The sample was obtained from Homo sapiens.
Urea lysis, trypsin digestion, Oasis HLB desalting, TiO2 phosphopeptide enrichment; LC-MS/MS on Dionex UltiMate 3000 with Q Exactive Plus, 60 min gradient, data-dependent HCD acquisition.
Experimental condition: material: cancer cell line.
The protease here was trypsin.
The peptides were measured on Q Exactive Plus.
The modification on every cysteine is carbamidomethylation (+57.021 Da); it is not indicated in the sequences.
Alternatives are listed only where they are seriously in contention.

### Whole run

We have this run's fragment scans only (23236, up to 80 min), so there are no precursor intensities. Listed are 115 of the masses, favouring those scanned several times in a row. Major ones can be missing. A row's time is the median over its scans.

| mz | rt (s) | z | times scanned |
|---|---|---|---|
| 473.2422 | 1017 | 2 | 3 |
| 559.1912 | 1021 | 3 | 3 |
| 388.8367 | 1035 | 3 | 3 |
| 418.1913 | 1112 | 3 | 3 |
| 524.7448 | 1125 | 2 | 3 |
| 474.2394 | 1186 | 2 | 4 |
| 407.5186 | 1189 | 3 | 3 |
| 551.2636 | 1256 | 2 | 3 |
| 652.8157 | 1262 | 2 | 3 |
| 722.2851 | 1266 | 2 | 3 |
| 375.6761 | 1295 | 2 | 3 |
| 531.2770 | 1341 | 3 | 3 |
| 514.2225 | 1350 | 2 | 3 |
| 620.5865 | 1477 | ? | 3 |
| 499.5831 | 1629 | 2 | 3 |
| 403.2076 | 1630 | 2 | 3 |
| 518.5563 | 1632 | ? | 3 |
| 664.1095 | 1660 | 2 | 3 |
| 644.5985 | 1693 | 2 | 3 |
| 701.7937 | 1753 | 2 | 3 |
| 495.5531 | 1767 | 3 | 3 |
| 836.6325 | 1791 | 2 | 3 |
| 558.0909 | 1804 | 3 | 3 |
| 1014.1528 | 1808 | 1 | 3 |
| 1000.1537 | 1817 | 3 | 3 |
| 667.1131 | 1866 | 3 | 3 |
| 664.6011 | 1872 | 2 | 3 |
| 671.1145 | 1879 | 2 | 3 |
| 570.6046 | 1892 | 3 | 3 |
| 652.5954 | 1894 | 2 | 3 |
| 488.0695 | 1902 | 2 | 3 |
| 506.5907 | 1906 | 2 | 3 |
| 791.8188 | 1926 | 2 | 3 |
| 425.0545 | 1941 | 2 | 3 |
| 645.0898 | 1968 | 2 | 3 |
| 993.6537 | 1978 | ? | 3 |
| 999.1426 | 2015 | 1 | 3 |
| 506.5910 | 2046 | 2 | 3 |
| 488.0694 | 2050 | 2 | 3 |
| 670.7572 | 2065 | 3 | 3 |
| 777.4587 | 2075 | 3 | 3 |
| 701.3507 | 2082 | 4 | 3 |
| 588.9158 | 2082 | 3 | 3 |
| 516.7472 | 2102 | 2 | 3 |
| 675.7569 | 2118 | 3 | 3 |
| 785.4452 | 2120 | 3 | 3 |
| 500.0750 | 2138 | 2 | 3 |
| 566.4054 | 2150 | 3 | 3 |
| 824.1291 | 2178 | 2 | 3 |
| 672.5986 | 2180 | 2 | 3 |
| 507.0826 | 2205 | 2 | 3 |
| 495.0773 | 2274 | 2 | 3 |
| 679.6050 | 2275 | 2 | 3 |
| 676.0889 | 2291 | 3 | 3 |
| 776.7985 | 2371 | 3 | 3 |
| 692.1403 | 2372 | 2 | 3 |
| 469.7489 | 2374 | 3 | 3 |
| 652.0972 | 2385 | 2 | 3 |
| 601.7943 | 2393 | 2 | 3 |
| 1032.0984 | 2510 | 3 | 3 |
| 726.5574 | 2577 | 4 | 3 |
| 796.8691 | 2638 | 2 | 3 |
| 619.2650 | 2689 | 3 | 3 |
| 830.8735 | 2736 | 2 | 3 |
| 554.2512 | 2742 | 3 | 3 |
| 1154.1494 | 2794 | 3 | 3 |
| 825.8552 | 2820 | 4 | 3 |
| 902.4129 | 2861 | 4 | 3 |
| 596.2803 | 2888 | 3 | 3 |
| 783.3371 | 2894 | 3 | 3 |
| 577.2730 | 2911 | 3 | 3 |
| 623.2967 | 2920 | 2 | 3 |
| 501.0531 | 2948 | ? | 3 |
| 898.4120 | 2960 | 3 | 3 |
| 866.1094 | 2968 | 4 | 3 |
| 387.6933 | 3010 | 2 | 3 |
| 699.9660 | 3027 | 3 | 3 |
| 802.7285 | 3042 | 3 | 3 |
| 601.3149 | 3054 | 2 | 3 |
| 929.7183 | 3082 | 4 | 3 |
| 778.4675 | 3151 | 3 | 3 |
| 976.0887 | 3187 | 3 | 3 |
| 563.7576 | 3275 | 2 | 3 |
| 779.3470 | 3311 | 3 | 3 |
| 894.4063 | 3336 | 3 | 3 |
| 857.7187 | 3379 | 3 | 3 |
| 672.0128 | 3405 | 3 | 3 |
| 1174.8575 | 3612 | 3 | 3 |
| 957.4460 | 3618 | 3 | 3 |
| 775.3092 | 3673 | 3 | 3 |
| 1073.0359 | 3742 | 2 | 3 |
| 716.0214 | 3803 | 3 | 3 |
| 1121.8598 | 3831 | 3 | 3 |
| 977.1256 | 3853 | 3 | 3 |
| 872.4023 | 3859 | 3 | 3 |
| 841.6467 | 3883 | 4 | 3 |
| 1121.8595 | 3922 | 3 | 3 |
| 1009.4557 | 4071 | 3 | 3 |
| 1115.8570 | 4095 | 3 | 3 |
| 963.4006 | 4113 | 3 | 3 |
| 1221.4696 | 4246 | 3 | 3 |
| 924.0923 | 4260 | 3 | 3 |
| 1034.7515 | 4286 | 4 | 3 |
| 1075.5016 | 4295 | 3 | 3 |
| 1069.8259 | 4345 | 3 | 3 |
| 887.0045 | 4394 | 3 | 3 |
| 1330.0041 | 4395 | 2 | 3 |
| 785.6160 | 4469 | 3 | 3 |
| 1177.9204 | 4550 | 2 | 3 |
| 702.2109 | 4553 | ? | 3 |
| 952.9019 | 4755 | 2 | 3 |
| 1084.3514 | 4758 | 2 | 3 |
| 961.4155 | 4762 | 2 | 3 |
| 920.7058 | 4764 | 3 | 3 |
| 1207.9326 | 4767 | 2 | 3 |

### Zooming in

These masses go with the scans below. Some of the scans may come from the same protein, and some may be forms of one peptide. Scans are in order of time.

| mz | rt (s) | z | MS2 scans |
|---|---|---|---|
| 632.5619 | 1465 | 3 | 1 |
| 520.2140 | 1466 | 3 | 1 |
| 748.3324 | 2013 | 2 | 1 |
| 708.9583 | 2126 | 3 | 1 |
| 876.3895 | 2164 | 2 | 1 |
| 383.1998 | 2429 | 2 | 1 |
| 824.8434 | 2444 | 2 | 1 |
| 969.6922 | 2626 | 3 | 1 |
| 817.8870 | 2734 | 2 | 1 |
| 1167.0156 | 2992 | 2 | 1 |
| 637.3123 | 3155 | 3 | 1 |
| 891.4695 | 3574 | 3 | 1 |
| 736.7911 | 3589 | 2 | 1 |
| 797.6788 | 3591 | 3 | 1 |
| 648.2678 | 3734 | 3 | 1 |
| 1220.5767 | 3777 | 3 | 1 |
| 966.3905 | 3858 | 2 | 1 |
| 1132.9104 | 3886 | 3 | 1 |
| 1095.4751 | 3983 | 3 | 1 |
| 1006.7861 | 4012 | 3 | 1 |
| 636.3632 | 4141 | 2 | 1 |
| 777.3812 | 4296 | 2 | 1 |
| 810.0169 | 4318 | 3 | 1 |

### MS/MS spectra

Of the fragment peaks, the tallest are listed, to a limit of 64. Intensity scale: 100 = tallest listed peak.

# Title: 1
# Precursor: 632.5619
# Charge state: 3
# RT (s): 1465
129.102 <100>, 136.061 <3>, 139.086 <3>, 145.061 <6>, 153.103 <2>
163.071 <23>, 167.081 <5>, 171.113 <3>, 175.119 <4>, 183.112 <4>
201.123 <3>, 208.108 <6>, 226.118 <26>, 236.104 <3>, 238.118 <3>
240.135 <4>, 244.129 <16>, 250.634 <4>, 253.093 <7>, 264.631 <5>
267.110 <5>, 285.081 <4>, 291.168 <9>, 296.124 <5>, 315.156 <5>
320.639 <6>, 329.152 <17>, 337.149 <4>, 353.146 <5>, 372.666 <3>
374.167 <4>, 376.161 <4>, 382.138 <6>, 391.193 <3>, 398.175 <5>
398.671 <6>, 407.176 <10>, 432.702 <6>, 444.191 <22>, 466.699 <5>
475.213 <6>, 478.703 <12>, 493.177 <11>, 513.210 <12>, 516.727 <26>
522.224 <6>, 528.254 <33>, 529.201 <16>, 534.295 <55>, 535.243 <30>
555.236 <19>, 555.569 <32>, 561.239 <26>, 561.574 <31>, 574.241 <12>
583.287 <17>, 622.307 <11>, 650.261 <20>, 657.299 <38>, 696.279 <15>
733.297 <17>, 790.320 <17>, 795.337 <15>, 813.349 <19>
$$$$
Possible sequences:
1) KFDHESS[Phospho]PGT[Phospho]DEDKSG (more likely than not, 80%)
2) KFDHES[Phospho]SPGT[Phospho]DEDKSG (less likely, 15%)
These differ only in where the modification sits.
Protein: Peptidyl-prolyl cis-trans isomerase G (PPIG, Q13427)
Fragment matches, taking the likeliest candidate:
y2 163.071
y3 291.168
y6 650.261
y9 2+ 493.177
b3 391.193
b4 528.254
b4 2+ 264.631
b5 657.299
b5 2+ 329.152
b6 2+ 372.666
y2-H2O 145.061
y7-H3PO4 733.297
y8-H3PO4 790.320
y9-H3PO4 2+ 444.191
b3-NH3 374.167
b5-NH3 2+ 320.639
b7-H3PO4 813.349
b7-H3PO4 2+ 407.176
internal DHE 382.138
internal FDHE 529.201

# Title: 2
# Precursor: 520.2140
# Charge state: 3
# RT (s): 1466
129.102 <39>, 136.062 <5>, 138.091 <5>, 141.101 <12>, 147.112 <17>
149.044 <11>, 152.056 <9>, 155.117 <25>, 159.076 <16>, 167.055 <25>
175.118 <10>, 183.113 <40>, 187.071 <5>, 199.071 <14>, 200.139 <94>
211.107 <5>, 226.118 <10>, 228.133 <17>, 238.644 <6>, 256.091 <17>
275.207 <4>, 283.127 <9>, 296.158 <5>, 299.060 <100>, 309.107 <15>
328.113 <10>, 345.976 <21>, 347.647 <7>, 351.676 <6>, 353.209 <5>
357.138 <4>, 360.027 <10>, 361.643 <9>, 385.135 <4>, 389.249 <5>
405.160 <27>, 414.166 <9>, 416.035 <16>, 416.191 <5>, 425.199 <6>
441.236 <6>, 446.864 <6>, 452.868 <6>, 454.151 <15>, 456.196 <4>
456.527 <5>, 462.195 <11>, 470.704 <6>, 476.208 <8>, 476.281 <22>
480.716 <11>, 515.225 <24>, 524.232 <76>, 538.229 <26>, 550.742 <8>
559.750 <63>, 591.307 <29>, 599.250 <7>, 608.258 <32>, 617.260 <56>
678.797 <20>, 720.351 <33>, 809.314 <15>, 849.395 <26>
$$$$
Possible sequences:
1) NLDAS[Phospho]EEEDSNKK (almost certain, 99%)
Protein: Zinc finger Ran-binding domain-containing protein 2 (ZRANB2, O95218)
Fragment matches:
y1 147.112
y2 275.207
y3 389.249
y4 476.281
y4 2+ 238.644
y5 591.307
y5 2+ 296.158
y6 720.351
y7 849.395
y7 2+ 425.199
b2 228.133
y1-H2O 129.102
y6-H2O 2+ 351.676
y7-H2O 2+ 416.191
y8-H2O 2+ 480.716
y9-H3PO4 2+ 524.232
y10-H3PO4 2+ 559.750
y11-H3PO4 2+ 617.260
b2-NH3 211.107
a2 200.139
internal DA-CO 159.076
internal DA 187.071

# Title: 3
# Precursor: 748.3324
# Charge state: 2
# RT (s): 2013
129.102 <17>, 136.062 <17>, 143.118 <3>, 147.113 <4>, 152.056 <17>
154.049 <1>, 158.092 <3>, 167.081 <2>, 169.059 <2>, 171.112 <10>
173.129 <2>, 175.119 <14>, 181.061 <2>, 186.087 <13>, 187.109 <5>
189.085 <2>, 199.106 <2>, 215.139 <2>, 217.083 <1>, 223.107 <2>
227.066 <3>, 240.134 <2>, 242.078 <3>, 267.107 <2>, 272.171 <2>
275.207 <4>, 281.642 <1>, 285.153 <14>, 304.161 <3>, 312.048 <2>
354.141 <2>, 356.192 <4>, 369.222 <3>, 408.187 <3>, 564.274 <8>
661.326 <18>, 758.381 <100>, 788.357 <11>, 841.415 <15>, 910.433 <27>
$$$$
Possible sequences:
1) VANANST[Phospho]PPPYER (highly likely, 90%)
2) VANANS[Phospho]TPPPYER (less likely, 5%)
These differ only in where the modification sits.
Protein: RNA-binding protein 14 (RBM14, Q96PK6)
Fragment matches, taking the likeliest candidate:
y1 175.119
y2 304.161
y4 564.274
y5 661.326
y6 758.381
b2 171.112
b3 285.153
b4 356.192
y1-NH3 158.092
y7-H3PO4 841.415
a2 143.118
internal AN 186.087

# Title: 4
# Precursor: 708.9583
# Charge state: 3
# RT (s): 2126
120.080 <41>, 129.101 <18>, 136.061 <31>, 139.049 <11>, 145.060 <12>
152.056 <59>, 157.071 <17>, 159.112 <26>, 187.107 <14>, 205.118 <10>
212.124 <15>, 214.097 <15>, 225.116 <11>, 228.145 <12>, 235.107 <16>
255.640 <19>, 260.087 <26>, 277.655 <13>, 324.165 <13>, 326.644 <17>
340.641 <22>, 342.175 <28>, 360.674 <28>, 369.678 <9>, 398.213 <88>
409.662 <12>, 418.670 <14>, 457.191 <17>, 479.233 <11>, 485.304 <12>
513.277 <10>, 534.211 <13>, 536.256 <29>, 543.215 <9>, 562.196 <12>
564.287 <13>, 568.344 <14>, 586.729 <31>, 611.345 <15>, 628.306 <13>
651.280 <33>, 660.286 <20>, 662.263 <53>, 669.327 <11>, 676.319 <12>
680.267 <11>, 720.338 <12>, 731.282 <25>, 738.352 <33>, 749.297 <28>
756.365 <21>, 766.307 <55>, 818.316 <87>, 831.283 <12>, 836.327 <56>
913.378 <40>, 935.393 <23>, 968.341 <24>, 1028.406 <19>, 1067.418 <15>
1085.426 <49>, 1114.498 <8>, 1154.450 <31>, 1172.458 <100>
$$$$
Possible sequences:
1) RATS[Phospho]PSSSVSGDFDDGHHSV (more likely than not, 80%)
2) RAT[Phospho]SPSSSVSGDFDDGHHSV (less likely, 15%)
3) RATSPS[Phospho]SSVSGDFDDGHHSV (less likely, 5%)
These differ only in where the modification sits.
Protein: Protein polybromo-1 (PBRM1, Q86U86)
Fragment matches, taking the likeliest candidate:
y2 205.118
y3 342.175
y4 479.233
y5 536.256
y6 651.280
y7 766.307
y8 913.378
y8 2+ 457.191
y9 1028.406
y10 1085.426
y10 2+ 543.215
y11 1172.458
y11 2+ 586.729
b2 228.145
b6 680.267
b6 2+ 340.641
y2-H2O 187.107
y3-H2O 324.165
y10-H2O 1067.418
y10-H2O 2+ 534.211
y11-H2O 1154.450
b4-H3PO4 398.213
b6-H2O 662.263
b7-H3PO4 669.327
b7-H2O 749.297
b8-H3PO4 756.365
b8-H2O 836.327
b8-H2O 2+ 418.670
b9-H2O 935.393
b12-H3PO4 1114.498
internal SG 145.060
internal SGD 260.087
Imm-F 120.080

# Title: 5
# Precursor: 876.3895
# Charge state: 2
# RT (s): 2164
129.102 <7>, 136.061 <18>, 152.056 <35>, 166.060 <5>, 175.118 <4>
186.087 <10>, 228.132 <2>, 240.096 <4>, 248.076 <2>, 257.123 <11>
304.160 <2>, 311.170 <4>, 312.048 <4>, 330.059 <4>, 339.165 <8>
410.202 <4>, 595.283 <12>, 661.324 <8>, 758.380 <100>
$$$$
Relative to scan 3, the neutral mass is about 256.11 Da heavier. Shared peaks include scan 3's y1, y2, y5 and y6.
Possible sequences:
1) QGAVANANST[Phospho]PPPYER (about even, 60%)
2) QGAVANANS[Phospho]TPPPYER (less likely, 30%)
These differ only in where the modification sits.
Protein: RNA-binding protein 14 (RBM14, Q96PK6)
Fragment matches, taking the likeliest candidate:
y1 175.118
y2 304.160
y5 661.324
y6 758.380
b2 186.087
b3 257.123
b3-NH3 240.096
b4-NH3 339.165
b5-NH3 410.202
b7-NH3 595.283
internal GAV 228.132

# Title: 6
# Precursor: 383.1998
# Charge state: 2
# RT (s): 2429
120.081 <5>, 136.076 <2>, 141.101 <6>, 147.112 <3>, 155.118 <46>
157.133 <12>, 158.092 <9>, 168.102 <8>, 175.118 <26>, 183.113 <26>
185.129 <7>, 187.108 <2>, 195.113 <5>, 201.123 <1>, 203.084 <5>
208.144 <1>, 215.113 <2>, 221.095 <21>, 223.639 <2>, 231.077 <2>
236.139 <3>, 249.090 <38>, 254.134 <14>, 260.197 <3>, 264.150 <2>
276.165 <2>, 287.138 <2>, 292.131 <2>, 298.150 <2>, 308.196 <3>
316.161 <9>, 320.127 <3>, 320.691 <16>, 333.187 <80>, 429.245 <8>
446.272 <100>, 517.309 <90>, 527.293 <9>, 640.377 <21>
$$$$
Possible sequences:
1) M[Oxidation]TALSAR (highly likely, 95%)
Protein: Endonuclease III-like protein 1 (NTHL1, P78549)
Fragment matches:
y1 175.118
y3 333.187
y4 446.272
y4 2+ 223.639
y5 517.309
b2 249.090
b3 320.127
y1-NH3 158.092
y3-NH3 316.161
y4-NH3 429.245
b2-H2O 231.077
a2 221.095
a3 292.131
internal AL-CO 157.133
internal LS-H2O 183.113
internal AL 185.129
internal LS 201.123

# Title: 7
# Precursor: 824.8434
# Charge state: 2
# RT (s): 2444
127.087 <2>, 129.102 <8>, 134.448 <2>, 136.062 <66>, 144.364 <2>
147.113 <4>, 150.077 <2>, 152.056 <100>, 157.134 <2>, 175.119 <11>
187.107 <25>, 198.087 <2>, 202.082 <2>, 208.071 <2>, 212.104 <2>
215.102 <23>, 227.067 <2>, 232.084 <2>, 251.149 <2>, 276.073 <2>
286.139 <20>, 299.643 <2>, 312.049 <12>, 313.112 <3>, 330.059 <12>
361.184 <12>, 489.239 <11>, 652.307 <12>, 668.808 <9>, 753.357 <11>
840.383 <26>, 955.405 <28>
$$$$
Possible sequences:
1) DVALS[Phospho]QDSTYQGER (almost certain, 99%)
Protein: Regulator of nonsense transcripts 1 (UPF1, Q92900)
Fragment matches:
y1 175.119
y3 361.184
y4 489.239
y5 652.307
y6 753.357
y7 840.383
y8 955.405
b2 215.102
b3 286.139
y12-H3PO4 2+ 668.808
a2 187.107

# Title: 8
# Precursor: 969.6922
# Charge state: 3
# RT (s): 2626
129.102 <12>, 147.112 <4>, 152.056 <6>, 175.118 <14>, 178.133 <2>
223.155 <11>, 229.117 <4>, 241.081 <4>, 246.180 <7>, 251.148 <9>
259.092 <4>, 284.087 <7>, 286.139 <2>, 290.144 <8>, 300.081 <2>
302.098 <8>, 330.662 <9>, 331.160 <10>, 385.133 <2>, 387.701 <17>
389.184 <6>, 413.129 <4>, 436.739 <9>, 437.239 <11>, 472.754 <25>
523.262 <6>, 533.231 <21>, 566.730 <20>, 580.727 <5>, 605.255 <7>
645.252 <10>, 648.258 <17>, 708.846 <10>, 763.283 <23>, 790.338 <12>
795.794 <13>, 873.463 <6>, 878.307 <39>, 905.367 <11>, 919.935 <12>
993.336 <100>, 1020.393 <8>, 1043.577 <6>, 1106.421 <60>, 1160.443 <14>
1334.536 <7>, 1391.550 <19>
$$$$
Possible sequences:
1) KMESEGGADDS[Phospho]AEEGDLLDDDDNEDR (almost certain, 99%)
Protein: Heterogeneous nuclear ribonucleoproteins C1/C2 (HNRNPC, P07910)
Fragment matches:
y1 175.118
y2 290.144
y4 533.231
y5 648.258
y6 763.283
y7 878.307
y8 993.336
y9 1106.421
y11 1334.536
y12 1391.550
b3 389.184
b5 605.255
b8 790.338
b9 905.367
b10 1020.393
b6-NH3 645.252
b12-H3PO4 1160.443
b12-H3PO4 2+ 580.727
b16-H3PO4 2+ 795.794
internal DL 229.117
internal EE-H2O 241.081
internal EE 259.092
internal GDL 286.139
internal ADD 302.098

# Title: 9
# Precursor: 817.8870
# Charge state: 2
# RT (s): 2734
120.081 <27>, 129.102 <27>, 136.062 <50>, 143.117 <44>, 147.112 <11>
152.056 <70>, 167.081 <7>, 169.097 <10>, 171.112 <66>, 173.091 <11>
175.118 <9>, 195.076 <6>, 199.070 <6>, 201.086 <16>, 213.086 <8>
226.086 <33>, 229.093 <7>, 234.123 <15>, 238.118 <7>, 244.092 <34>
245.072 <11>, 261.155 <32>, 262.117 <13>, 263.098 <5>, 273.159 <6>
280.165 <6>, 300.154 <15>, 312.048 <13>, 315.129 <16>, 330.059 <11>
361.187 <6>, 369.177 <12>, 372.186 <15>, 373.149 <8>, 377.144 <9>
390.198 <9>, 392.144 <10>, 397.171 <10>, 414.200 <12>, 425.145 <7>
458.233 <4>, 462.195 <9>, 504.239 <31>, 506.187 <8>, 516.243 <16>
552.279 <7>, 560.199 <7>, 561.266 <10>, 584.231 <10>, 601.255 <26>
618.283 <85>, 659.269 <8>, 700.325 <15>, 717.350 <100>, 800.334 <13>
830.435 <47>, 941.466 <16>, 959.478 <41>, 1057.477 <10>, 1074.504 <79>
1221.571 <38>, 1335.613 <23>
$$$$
Possible sequences:
1) VAENFDEIVNNENK (almost certain, 99%)
Protein: Protein disulfide-isomerase A3 (PDIA3, P30101)
Fragment matches:
y1 147.112
y2 261.155
y3 390.198
y4 504.239
y5 618.283
y6 717.350
y7 830.435
y8 959.478
y9 1074.504
y10 1221.571
y11 1335.613
b2 171.112
b3 300.154
b4 414.200
b5 561.266
y1-H2O 129.102
y3-H2O 372.186
y5-NH3 601.255
y6-NH3 700.325
y8-H2O 941.466
y9-NH3 1057.477
b4-NH3 397.171
b6-NH3 659.269
a2 143.117
internal AE-CO 173.091
internal AE 201.086
internal NN 229.093
internal NF-CO 234.123
internal EN 244.092
internal NF 262.117
internal AEN 315.129
internal NFD 377.144
internal FDE 392.144
internal AENF 462.195
internal ENFD 506.187
Imm-F 120.081

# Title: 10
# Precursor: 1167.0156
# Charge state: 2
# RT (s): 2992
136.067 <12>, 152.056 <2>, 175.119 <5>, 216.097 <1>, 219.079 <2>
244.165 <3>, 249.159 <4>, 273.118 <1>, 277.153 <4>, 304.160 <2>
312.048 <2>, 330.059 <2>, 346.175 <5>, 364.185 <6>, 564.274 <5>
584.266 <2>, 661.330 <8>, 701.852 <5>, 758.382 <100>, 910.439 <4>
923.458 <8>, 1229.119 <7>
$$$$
Possible sequences:
1) YLSMSQGAVANANST[Phospho]PPPYER (about even, 45%)
2) YLSMSQGAVANANS[Phospho]TPPPYER (less likely, 25%)
3) YLSMS[Phospho]QGAVANANSTPPPYER (less likely, 15%)
4) another sequence or form (less likely, 15%)
These differ only in where the modification sits.
Protein: RNA-binding protein 14 (RBM14, Q96PK6)
Fragment matches, taking the likeliest candidate:
y1 175.119
y2 304.160
y4 564.274
y5 661.330
y6 758.382
b2 277.153
b3 364.185
b3-H2O 346.175
a2 249.159
internal SQ 216.097
internal SM 219.079
internal SQG 273.118
internal PPPYE 584.266

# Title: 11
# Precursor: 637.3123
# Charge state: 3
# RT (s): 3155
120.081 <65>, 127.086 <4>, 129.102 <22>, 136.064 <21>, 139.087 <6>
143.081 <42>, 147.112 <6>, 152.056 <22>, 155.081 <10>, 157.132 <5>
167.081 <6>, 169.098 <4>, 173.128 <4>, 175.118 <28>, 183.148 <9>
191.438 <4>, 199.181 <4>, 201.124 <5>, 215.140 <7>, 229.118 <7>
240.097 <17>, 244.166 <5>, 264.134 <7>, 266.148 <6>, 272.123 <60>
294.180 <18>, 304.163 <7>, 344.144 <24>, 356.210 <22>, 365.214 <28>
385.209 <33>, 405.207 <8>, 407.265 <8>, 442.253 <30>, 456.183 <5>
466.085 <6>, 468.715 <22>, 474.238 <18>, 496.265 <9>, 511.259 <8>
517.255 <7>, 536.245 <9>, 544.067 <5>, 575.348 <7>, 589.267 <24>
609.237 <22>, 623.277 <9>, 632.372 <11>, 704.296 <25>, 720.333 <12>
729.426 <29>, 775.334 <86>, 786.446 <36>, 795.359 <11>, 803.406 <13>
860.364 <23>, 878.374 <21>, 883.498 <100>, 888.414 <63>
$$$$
Possible sequences:
1) RLS[Phospho]GDLSSMPGPGTLSVR (highly likely, 90%)
Protein: Carbohydrate-responsive element-binding protein (MLXIPL, Q9NP71)
Fragment matches:
y1 175.118
y5 575.348
y6 632.372
y7 729.426
y7 2+ 365.214
y8 786.446
y9 883.498
y9 2+ 442.253
b5 609.237
y7-H2O 2+ 356.210
y8-NH3 2+ 385.209
b2-NH3 2+ 127.086
b5-H3PO4 511.259
b8-H2O 878.374

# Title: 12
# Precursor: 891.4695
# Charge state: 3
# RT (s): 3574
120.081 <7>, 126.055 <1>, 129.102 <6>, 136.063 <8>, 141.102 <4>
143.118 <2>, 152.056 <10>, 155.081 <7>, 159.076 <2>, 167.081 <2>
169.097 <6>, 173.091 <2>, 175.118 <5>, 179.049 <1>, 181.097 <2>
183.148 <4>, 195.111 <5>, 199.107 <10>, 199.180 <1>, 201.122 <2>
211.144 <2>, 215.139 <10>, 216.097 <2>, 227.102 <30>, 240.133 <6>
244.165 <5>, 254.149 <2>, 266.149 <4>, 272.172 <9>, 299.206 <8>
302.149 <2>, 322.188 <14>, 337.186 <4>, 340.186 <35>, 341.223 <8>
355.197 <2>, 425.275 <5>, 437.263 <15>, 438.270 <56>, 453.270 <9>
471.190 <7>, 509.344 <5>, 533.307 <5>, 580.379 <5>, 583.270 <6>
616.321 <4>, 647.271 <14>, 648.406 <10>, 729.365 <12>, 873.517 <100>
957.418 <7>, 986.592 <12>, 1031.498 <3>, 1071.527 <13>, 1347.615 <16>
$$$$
Possible sequences:
1) KGIPLATGDTS[Phospho]PEPELLPGAPLPPPK (more likely than not, 70%)
2) KGIPLATGDT[Phospho]SPEPELLPGAPLPPPK (less likely, 10%)
3) KGIPLAT[Phospho]GDTSPEPELLPGAPLPPPK (less likely, 5%)
These differ only in where the modification sits.
Protein: Eukaryotic translation initiation factor 3 subunit G (EIF3G, O75821)
Fragment matches, taking the likeliest candidate:
y2 244.165
y4 438.270
y6 648.406
y9 873.517
y9 2+ 437.263
y10 986.592
b3 299.206
b5 509.344
b6 580.379
b13 1347.615
y1-H2O 129.102
b2-NH3 169.097
b3-H2O 2+ 141.102
internal PG 155.081
internal TG 159.076
internal AT 173.091
internal IP-CO 183.148
internal PP 195.111
internal PE-CO 199.107
internal IP 211.144
internal PE 227.102
internal PEL 340.186
internal PELL 453.270
internal PGAPLP 533.307

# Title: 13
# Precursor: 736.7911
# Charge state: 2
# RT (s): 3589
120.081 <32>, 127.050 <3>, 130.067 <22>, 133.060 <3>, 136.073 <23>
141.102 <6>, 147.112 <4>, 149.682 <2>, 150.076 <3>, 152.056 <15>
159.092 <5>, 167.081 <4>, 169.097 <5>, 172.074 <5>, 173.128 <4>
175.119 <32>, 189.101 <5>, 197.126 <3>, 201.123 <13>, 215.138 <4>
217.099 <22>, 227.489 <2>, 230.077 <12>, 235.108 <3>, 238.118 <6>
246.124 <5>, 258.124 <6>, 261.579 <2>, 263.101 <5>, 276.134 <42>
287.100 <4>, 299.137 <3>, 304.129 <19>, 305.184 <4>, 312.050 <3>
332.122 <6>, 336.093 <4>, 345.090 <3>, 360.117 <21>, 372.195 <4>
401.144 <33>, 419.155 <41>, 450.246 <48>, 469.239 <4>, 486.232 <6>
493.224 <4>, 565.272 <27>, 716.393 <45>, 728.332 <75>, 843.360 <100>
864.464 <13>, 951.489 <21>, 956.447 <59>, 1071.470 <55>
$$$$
Possible sequences:
1) S[Phospho]SFDLDYDFQR (about even, 50%)
2) SS[Phospho]FDLDYDFQR (about even, 45%)
These differ only in where the modification sits.
Protein: Heterogeneous nuclear ribonucleoproteins C1/C2 (HNRNPC, P07910)
Fragment matches, taking the likeliest candidate:
y1 175.119
y3 450.246
y4 565.272
y5 728.332
y6 843.360
y7 956.447
y8 1071.470
b3-H3PO4 304.129
b4-H3PO4 419.155
internal SF-H2O 217.099
internal SF 235.108
internal FD 263.101
internal FQ 276.134
Imm-F 120.081
Imm-Y 136.073

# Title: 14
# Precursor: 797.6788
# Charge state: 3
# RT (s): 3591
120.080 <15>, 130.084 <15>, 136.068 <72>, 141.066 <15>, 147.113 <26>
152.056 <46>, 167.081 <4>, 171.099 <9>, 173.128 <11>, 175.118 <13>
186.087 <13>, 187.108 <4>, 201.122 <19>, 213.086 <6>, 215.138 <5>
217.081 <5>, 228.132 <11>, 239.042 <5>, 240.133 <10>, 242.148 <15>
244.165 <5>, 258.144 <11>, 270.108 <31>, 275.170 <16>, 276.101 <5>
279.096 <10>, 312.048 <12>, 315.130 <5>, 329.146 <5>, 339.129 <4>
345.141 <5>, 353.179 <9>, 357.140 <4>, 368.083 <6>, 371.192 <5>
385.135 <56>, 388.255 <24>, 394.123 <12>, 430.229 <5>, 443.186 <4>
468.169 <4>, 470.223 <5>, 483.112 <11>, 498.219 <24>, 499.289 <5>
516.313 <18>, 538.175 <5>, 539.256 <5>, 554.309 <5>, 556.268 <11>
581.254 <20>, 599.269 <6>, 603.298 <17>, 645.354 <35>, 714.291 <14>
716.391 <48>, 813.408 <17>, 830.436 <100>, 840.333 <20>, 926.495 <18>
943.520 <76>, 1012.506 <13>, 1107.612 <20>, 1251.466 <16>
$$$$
Possible sequences:
1) S[Phospho]AEDLTDGSYDDVLNAEQLQK (almost certain, 99%)
Protein: Isoform 2 of Armadillo repeat-containing protein 10 (ARMC10, Q8N2F6-2) (or a close relative)
Fragment matches:
y1 147.113
y2 275.170
y3 388.255
y4 516.313
y5 645.354
y6 716.391
y7 830.436
y8 943.520
b2 239.042
b3 368.083
b4 483.112
y1-NH3 130.084
y2-NH3 258.144
y4-NH3 499.289
y7-NH3 813.408
y8-NH3 926.495
b2-H3PO4 141.066
b3-H3PO4 270.108
b4-H3PO4 385.135
b5-H3PO4 498.219
b6-H3PO4 599.269
b7-H3PO4 714.291
b12-H3PO4 1251.466
internal NA 186.087
internal LT 215.138
internal TD 217.081
internal LN 228.132
internal QL 242.148
internal YD 279.096
internal NAE 315.130
internal AEQ 329.146
internal EQL-H2O 353.179
internal EQL 371.192
internal YDD 394.123
internal NAEQ 443.186

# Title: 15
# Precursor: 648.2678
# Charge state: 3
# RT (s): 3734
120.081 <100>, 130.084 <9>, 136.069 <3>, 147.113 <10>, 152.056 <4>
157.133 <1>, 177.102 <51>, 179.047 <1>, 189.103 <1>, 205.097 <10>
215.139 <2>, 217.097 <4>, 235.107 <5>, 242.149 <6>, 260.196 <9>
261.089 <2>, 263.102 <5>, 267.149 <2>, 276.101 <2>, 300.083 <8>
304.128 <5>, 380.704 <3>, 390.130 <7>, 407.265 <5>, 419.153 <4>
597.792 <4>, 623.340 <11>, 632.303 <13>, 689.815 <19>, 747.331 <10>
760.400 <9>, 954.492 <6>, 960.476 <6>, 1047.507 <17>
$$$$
Possible sequences:
1) GFFDDS[Phospho]FSEAHSEFLK (almost certain, 99%)
Protein: Protein disulfide-isomerase A3 (PDIA3, P30101)
Fragment matches:
y1 147.113
y2 260.196
y3 407.265
y5 623.340
y6 760.400
y6 2+ 380.704
y8 960.476
y9 1047.507
y10 2+ 597.792
b2 205.097
y1-NH3 130.084
y11-H3PO4 2+ 632.303
y12-H3PO4 2+ 689.815
y13-H3PO4 2+ 747.331
a2 177.102
internal FS-H2O 217.097
internal FS 235.107
internal FD 263.102
Imm-F 120.081

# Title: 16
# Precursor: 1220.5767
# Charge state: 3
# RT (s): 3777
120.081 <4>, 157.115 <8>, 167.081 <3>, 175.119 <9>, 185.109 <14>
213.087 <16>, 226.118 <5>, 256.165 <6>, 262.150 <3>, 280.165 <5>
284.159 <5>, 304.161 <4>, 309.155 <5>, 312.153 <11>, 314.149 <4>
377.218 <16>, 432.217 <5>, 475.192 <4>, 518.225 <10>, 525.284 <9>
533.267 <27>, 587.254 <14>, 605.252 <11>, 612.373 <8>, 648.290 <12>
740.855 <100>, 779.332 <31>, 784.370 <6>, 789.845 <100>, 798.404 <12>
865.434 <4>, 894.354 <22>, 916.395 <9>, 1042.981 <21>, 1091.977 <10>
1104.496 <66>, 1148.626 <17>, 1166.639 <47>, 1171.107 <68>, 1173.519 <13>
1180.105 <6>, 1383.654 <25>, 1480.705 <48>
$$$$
Possible sequences:
1) LAALKDEPQTVPDVPSFGESPPLS[Phospho]PIDMDTQER (almost certain, 99%)
Protein: Transcription factor JunD (JUND, P17535)
Fragment matches:
y1 175.119
y2 304.161
y3 432.217
y4 533.267
y5 648.290
y6 779.332
y7 894.354
y9 1104.496
y13 2+ 789.845
y19 2+ 1091.977
b3 256.165
b6 612.373
b11 1166.639
y10-H3PO4 1173.519
y12-H3PO4 1383.654
y13-H3PO4 1480.705
y13-H3PO4 2+ 740.855
y14-H3PO4 2+ 784.370
y19-H3PO4 2+ 1042.981
b10-H2O 2+ 525.284
b11-H2O 1148.626
internal PD 213.087
internal PQ 226.118
internal VPS 284.159
internal VPD 312.153
internal PPLS[Phospho] 475.192
internal PSFGE 518.225
internal PSFGES 605.252
Imm-F 120.081

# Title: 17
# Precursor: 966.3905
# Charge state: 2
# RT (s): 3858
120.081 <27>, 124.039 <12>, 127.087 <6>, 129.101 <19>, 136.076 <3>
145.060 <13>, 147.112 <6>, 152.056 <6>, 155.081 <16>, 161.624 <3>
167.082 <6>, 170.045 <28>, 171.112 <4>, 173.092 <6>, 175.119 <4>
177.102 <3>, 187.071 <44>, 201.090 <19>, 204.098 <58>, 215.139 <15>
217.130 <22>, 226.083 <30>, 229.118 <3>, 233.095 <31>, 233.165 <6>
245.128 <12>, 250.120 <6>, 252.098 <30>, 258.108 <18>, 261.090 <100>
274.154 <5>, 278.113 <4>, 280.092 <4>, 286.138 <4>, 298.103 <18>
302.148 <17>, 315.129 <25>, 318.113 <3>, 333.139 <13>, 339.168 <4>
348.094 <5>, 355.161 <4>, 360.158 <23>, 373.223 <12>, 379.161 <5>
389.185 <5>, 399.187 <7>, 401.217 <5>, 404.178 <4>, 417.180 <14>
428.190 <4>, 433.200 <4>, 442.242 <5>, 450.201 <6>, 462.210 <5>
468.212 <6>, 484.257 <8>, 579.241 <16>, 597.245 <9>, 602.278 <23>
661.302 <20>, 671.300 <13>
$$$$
Possible sequences:
1) MEVGPFSTGQES[Phospho]PTAENA (highly likely, 85%)
2) another sequence or form (less likely, 15%)
Protein: Ribosomal biogenesis protein LAS1L (LAS1L, Q9Y4W2)
Fragment matches:
y2 204.098
y3 333.139
y4 404.178
y6 602.278
b2 261.090
b3 360.158
b4 417.180
b6 661.302
y2-NH3 187.071
y3-H2O 315.129
y7-H3PO4 671.300
a2 233.095
a4 389.185
internal GP-CO 127.087
internal GP 155.081
internal TA 173.092
internal EV 229.118
internal PF 245.128
internal QE 258.108
internal EVG 286.138
internal GPF 302.148
internal PTAE 399.187
internal VGPF 401.217
Imm-F 120.081

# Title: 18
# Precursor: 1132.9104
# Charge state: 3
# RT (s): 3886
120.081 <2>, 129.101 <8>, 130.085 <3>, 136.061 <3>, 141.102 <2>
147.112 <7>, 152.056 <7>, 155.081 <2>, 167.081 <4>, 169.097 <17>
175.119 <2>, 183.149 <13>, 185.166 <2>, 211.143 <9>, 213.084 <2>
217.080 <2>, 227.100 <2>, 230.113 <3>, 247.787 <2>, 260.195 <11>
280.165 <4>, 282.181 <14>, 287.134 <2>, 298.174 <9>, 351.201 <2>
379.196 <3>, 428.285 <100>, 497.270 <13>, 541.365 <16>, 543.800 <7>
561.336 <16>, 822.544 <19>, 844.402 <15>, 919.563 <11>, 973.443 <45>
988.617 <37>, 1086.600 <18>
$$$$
Possible sequences:
1) KSEAEDLAEPLSSTEGVAPLSQAPS[Phospho]PLAIPAIK (highly likely, 90%)
Protein: Nuclear factor related to kappa-B-binding protein (NFRKB, Q6P4R8)
Fragment matches:
y1 147.112
y2 260.195
y4 428.285
y5 541.365
y8 822.544
y10 1086.600
y10 2+ 543.800
b8 844.402
b9 973.443
y1-H2O 129.101
y1-NH3 130.085
y10-H3PO4 988.617
internal AP-CO 141.102
internal AP 169.097
internal PL-CO 183.149
internal PL 211.143
internal SE 217.080
internal EP 227.100
internal PLS-H2O 280.165
internal APL 282.181
internal SQA 287.134
internal PLS 298.174
internal PLSQA 497.270

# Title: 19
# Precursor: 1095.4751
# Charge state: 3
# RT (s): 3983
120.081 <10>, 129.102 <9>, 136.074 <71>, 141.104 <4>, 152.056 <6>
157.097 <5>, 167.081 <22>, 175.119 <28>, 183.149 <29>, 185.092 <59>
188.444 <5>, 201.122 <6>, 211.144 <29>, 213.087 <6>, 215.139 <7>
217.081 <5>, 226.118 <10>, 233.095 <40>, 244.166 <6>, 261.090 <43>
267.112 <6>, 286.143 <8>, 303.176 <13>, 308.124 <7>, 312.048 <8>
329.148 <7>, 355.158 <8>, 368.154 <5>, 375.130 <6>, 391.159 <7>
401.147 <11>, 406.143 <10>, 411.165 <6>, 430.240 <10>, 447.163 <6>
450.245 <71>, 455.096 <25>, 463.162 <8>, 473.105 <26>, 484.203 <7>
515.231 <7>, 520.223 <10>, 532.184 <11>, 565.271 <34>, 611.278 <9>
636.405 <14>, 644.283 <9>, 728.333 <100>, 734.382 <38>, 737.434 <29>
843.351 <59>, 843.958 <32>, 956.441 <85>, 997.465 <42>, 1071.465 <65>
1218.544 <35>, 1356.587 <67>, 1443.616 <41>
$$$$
Possible sequences:
1) EMYGSVTEHPSPSPLLS[Phospho]SSFDLDYDFQR (less likely, 30%)
2) EMYGSVTEHPS[Phospho]PSPLLSSSFDLDYDFQR (less likely, 20%)
3) EMYGSVTEHPSPS[Phospho]PLLSSSFDLDYDFQR (less likely, 15%)
4) EMYGS[Phospho]VTEHPSPSPLLSSSFDLDYDFQR (less likely, 10%)
5) another sequence or form (less likely, 25%)
These differ only in where the modification sits.
Protein: Heterogeneous nuclear ribonucleoproteins C1/C2 (HNRNPC, P07910), if the peptide is right
Fragment matches, taking the likeliest candidate:
y1 175.119
y2 303.176
y3 450.245
y4 565.271
y5 728.333
y6 843.351
y7 956.441
y8 1071.465
y9 1218.544
b2 261.090
y10-H2O 2+ 644.283
b3-H2O 406.143
b4-H2O 463.162
a2 233.095
internal PS-CO 157.097
internal PS-H2O 167.081
internal PL-CO 183.149
internal PS 185.092
internal VT 201.122
internal PL 211.144
internal YGS 308.124
internal TEH 368.154
internal DFQ 391.159
Imm-F 120.081
Imm-Y 136.074

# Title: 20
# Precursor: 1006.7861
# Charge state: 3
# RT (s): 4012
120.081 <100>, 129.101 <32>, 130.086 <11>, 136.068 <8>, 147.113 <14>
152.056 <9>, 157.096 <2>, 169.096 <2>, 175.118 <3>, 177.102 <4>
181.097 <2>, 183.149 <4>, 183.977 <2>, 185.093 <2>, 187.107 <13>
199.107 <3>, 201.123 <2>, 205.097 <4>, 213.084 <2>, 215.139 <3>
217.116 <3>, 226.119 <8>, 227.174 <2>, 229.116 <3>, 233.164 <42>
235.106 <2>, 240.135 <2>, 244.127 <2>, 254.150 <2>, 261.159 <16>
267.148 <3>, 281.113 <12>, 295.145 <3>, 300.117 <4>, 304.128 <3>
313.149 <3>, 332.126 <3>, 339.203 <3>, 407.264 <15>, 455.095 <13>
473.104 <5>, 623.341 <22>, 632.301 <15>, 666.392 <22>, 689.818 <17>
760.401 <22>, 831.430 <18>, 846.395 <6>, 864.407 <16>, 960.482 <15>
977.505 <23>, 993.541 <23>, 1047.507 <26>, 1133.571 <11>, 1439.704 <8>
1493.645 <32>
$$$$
Against scan 15, the neutral mass is about 1075.55 Da heavier. Recurring here: scan 15's y1, y3, y5, y6, y8 and y9.
Possible sequences:
1) FISDKDASIVGFFDDS[Phospho]FSEAHSEFLK (highly likely, 95%)
Protein: Protein disulfide-isomerase A3 (PDIA3, P30101)
Fragment matches:
y1 147.113
y3 407.264
y5 623.341
y6 760.401
y7 831.430
y8 960.482
y9 1047.507
b2 261.159
b8 864.407
b9 977.505
b11 1133.571
y1-H2O 129.101
y1-NH3 130.086
y11-H3PO4 2+ 632.301
y12-H3PO4 2+ 689.818
y13-H3PO4 1493.645
b8-H2O 846.395
a2 233.164
internal VG 157.096
internal GF-CO 177.102
internal IS 201.123
internal GF 205.097
internal FS 235.106
internal DK 244.127
internal FF-CO 267.148
internal FF 295.145
Imm-F 120.081

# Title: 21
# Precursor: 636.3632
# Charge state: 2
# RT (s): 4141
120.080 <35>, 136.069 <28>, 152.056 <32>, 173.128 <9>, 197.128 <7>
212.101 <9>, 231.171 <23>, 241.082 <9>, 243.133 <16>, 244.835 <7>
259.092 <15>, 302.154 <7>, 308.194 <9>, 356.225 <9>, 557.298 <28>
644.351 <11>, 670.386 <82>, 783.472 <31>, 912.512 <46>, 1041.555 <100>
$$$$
Possible sequences:
1) KGGISNILEELV (almost certain, 99%)
Protein: T-complex protein 1 subunit delta (CCT4, P50991)
Fragment matches:
y2 231.171
b4 356.225
b6 557.298
b7 670.386
b8 783.472
b9 912.512
b10 1041.555
internal EE-H2O 241.082
internal LE 243.133
internal EE 259.092

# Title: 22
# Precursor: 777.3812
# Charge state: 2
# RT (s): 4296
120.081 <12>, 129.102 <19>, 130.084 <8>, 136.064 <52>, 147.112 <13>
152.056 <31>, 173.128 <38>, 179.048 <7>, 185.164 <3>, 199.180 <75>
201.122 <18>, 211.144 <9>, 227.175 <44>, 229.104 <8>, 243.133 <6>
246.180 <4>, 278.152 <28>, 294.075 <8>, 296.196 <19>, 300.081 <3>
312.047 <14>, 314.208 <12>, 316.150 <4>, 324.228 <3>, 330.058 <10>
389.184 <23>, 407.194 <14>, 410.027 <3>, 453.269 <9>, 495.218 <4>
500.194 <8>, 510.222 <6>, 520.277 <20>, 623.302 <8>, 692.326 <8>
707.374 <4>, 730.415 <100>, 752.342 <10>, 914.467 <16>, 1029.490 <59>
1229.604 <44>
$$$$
Possible sequences:
1) ILSLDS[Phospho]DPLLEMK (almost certain, 99%)
Protein: Wings apart-like protein homolog (WAPL, Q7Z5K2)
Fragment matches:
y1 147.112
y2 278.152
y3 407.194
y4 520.277
y6 730.415
b2 227.175
b3 314.208
y1-H2O 129.102
y1-NH3 130.084
y3-H2O 389.184
y8-H3PO4 914.467
y9-H3PO4 1029.490
y11-H3PO4 1229.604
b3-H2O 296.196
a2 199.180
internal LS-CO 173.128
internal LS 201.122
internal PL 211.144
internal LE 243.133
internal SLD 316.150
internal PLL 324.228
internal PLLE 453.269

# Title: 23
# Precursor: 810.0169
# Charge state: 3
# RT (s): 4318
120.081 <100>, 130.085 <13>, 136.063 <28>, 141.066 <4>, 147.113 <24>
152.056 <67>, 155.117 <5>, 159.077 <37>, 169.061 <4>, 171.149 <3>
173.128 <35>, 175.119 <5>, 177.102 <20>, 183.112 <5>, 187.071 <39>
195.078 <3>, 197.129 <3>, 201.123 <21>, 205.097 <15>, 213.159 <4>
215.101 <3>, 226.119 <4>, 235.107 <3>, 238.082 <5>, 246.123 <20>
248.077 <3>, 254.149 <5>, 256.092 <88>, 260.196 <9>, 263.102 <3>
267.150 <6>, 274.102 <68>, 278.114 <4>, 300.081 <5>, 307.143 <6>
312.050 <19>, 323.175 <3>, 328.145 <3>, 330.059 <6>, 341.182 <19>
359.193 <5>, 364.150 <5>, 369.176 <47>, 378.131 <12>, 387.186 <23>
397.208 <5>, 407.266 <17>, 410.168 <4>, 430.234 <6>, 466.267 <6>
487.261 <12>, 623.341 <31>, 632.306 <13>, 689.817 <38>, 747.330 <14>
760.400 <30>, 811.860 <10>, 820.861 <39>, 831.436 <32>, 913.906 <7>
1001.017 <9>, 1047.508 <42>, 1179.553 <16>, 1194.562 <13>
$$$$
Against scan 15, this peptide measures about 485.25 Da heavier. Recurring here: scan 15's y1, y2, y3, y5, y6 and y9.
Possible sequences:
1) DASIVGFFDDS[Phospho]FSEAHSEFLK (almost certain, 99%)
Protein: Protein disulfide-isomerase A3 (PDIA3, P30101)
Fragment matches:
y1 147.113
y2 260.196
y3 407.266
y5 623.341
y6 760.400
y7 831.436
y9 1047.508
y10 1194.562
b2 187.071
b3 274.102
b4 387.186
y1-NH3 130.085
y11-H3PO4 2+ 632.306
y12-H3PO4 2+ 689.817
y13-H3PO4 2+ 747.330
y14-H3PO4 2+ 820.861
b2-H2O 169.061
b3-H2O 256.092
b4-H2O 369.176
a2 159.077
a4 359.193
internal SI-CO 173.128
internal GF-CO 177.102
internal SI-H2O 183.112
internal SI 201.123
internal GF 205.097
internal IV 213.159
internal FS 235.107
internal FD 263.102
internal FSE 364.150
internal FDD 378.131
internal FFD 410.168
Imm-F 120.081

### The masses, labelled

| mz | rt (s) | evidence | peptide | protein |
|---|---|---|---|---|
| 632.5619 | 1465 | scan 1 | KFDHESS[Phospho]PGT[Phospho]DEDKSG (site uncertain) | PPIG |
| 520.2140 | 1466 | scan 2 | NLDAS[Phospho]EEEDSNKK | ZRANB2 |
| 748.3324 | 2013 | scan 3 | VANANST[Phospho]PPPYER (site uncertain) | RBM14 |
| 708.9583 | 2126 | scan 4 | RATS[Phospho]PSSSVSGDFDDGHHSV (site uncertain) | PBRM1 |
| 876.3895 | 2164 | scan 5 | QGAVANANST[Phospho]PPPYER (site uncertain) | RBM14 |
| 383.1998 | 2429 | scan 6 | M[Oxidation]TALSAR | NTHL1 |
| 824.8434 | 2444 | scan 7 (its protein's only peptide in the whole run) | DVALS[Phospho]QDSTYQGER | UPF1 (rests on one peptide) |
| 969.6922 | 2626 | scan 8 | KMESEGGADDS[Phospho]AEEGDLLDDDDNEDR | HNRNPC |
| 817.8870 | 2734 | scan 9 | VAENFDEIVNNENK | PDIA3 |
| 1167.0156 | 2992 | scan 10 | YLSMSQGAVANANST[Phospho]PPPYER (site uncertain) | RBM14 |
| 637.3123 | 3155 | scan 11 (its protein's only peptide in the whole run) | RLS[Phospho]GDLSSMPGPGTLSVR | MLXIPL (rests on one peptide) |
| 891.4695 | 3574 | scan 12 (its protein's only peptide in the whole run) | KGIPLATGDTS[Phospho]PEPELLPGAPLPPPK (site uncertain) | EIF3G (rests on one peptide) |
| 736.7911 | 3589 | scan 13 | S[Phospho]SFDLDYDFQR (site uncertain) | HNRNPC |
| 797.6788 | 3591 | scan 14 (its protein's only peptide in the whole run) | S[Phospho]AEDLTDGSYDDVLNAEQLQK | ARMC10 (or a close relative) (rests on one peptide) |
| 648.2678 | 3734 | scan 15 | GFFDDS[Phospho]FSEAHSEFLK | PDIA3 |
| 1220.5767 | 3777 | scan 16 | LAALKDEPQTVPDVPSFGESPPLS[Phospho]PIDMDTQER | JUND |
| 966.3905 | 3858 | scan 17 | MEVGPFSTGQES[Phospho]PTAENA | LAS1L |
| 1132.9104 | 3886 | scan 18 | KSEAEDLAEPLSSTEGVAPLSQAPS[Phospho]PLAIPAIK | NFRKB |
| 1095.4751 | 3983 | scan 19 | EMYGSVTEHPSPSPLLS[Phospho]SSFDLDYDFQR (only a guess) | HNRNPC, if the peptide is right |
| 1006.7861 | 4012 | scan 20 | FISDKDASIVGFFDDS[Phospho]FSEAHSEFLK | PDIA3 |
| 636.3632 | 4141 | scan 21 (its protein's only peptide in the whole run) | KGGISNILEELV | CCT4 (rests on one peptide) |
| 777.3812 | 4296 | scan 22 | ILSLDS[Phospho]DPLLEMK | WAPL |
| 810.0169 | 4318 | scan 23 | DASIVGFFDDS[Phospho]FSEAHSEFLK | PDIA3 |

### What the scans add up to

- Scans 3, 5 and 10: 3 peptides of RNA-binding protein 14 (RBM14, Q96PK6). These scans cover residues 558-578 of its 669 residues.
- Scans 8 and 13: 2 peptides of Heterogeneous nuclear ribonucleoproteins C1/C2 (HNRNPC, P07910). These scans cover residues 120-130 and 250-275 of its 306 residues. Scan 19 may belong here too.
- Scans 9, 15, 20 and 23: 4 peptides of Protein disulfide-isomerase A3 (PDIA3, P30101). These scans cover residues 148-173 and 382-395 of its 505 residues.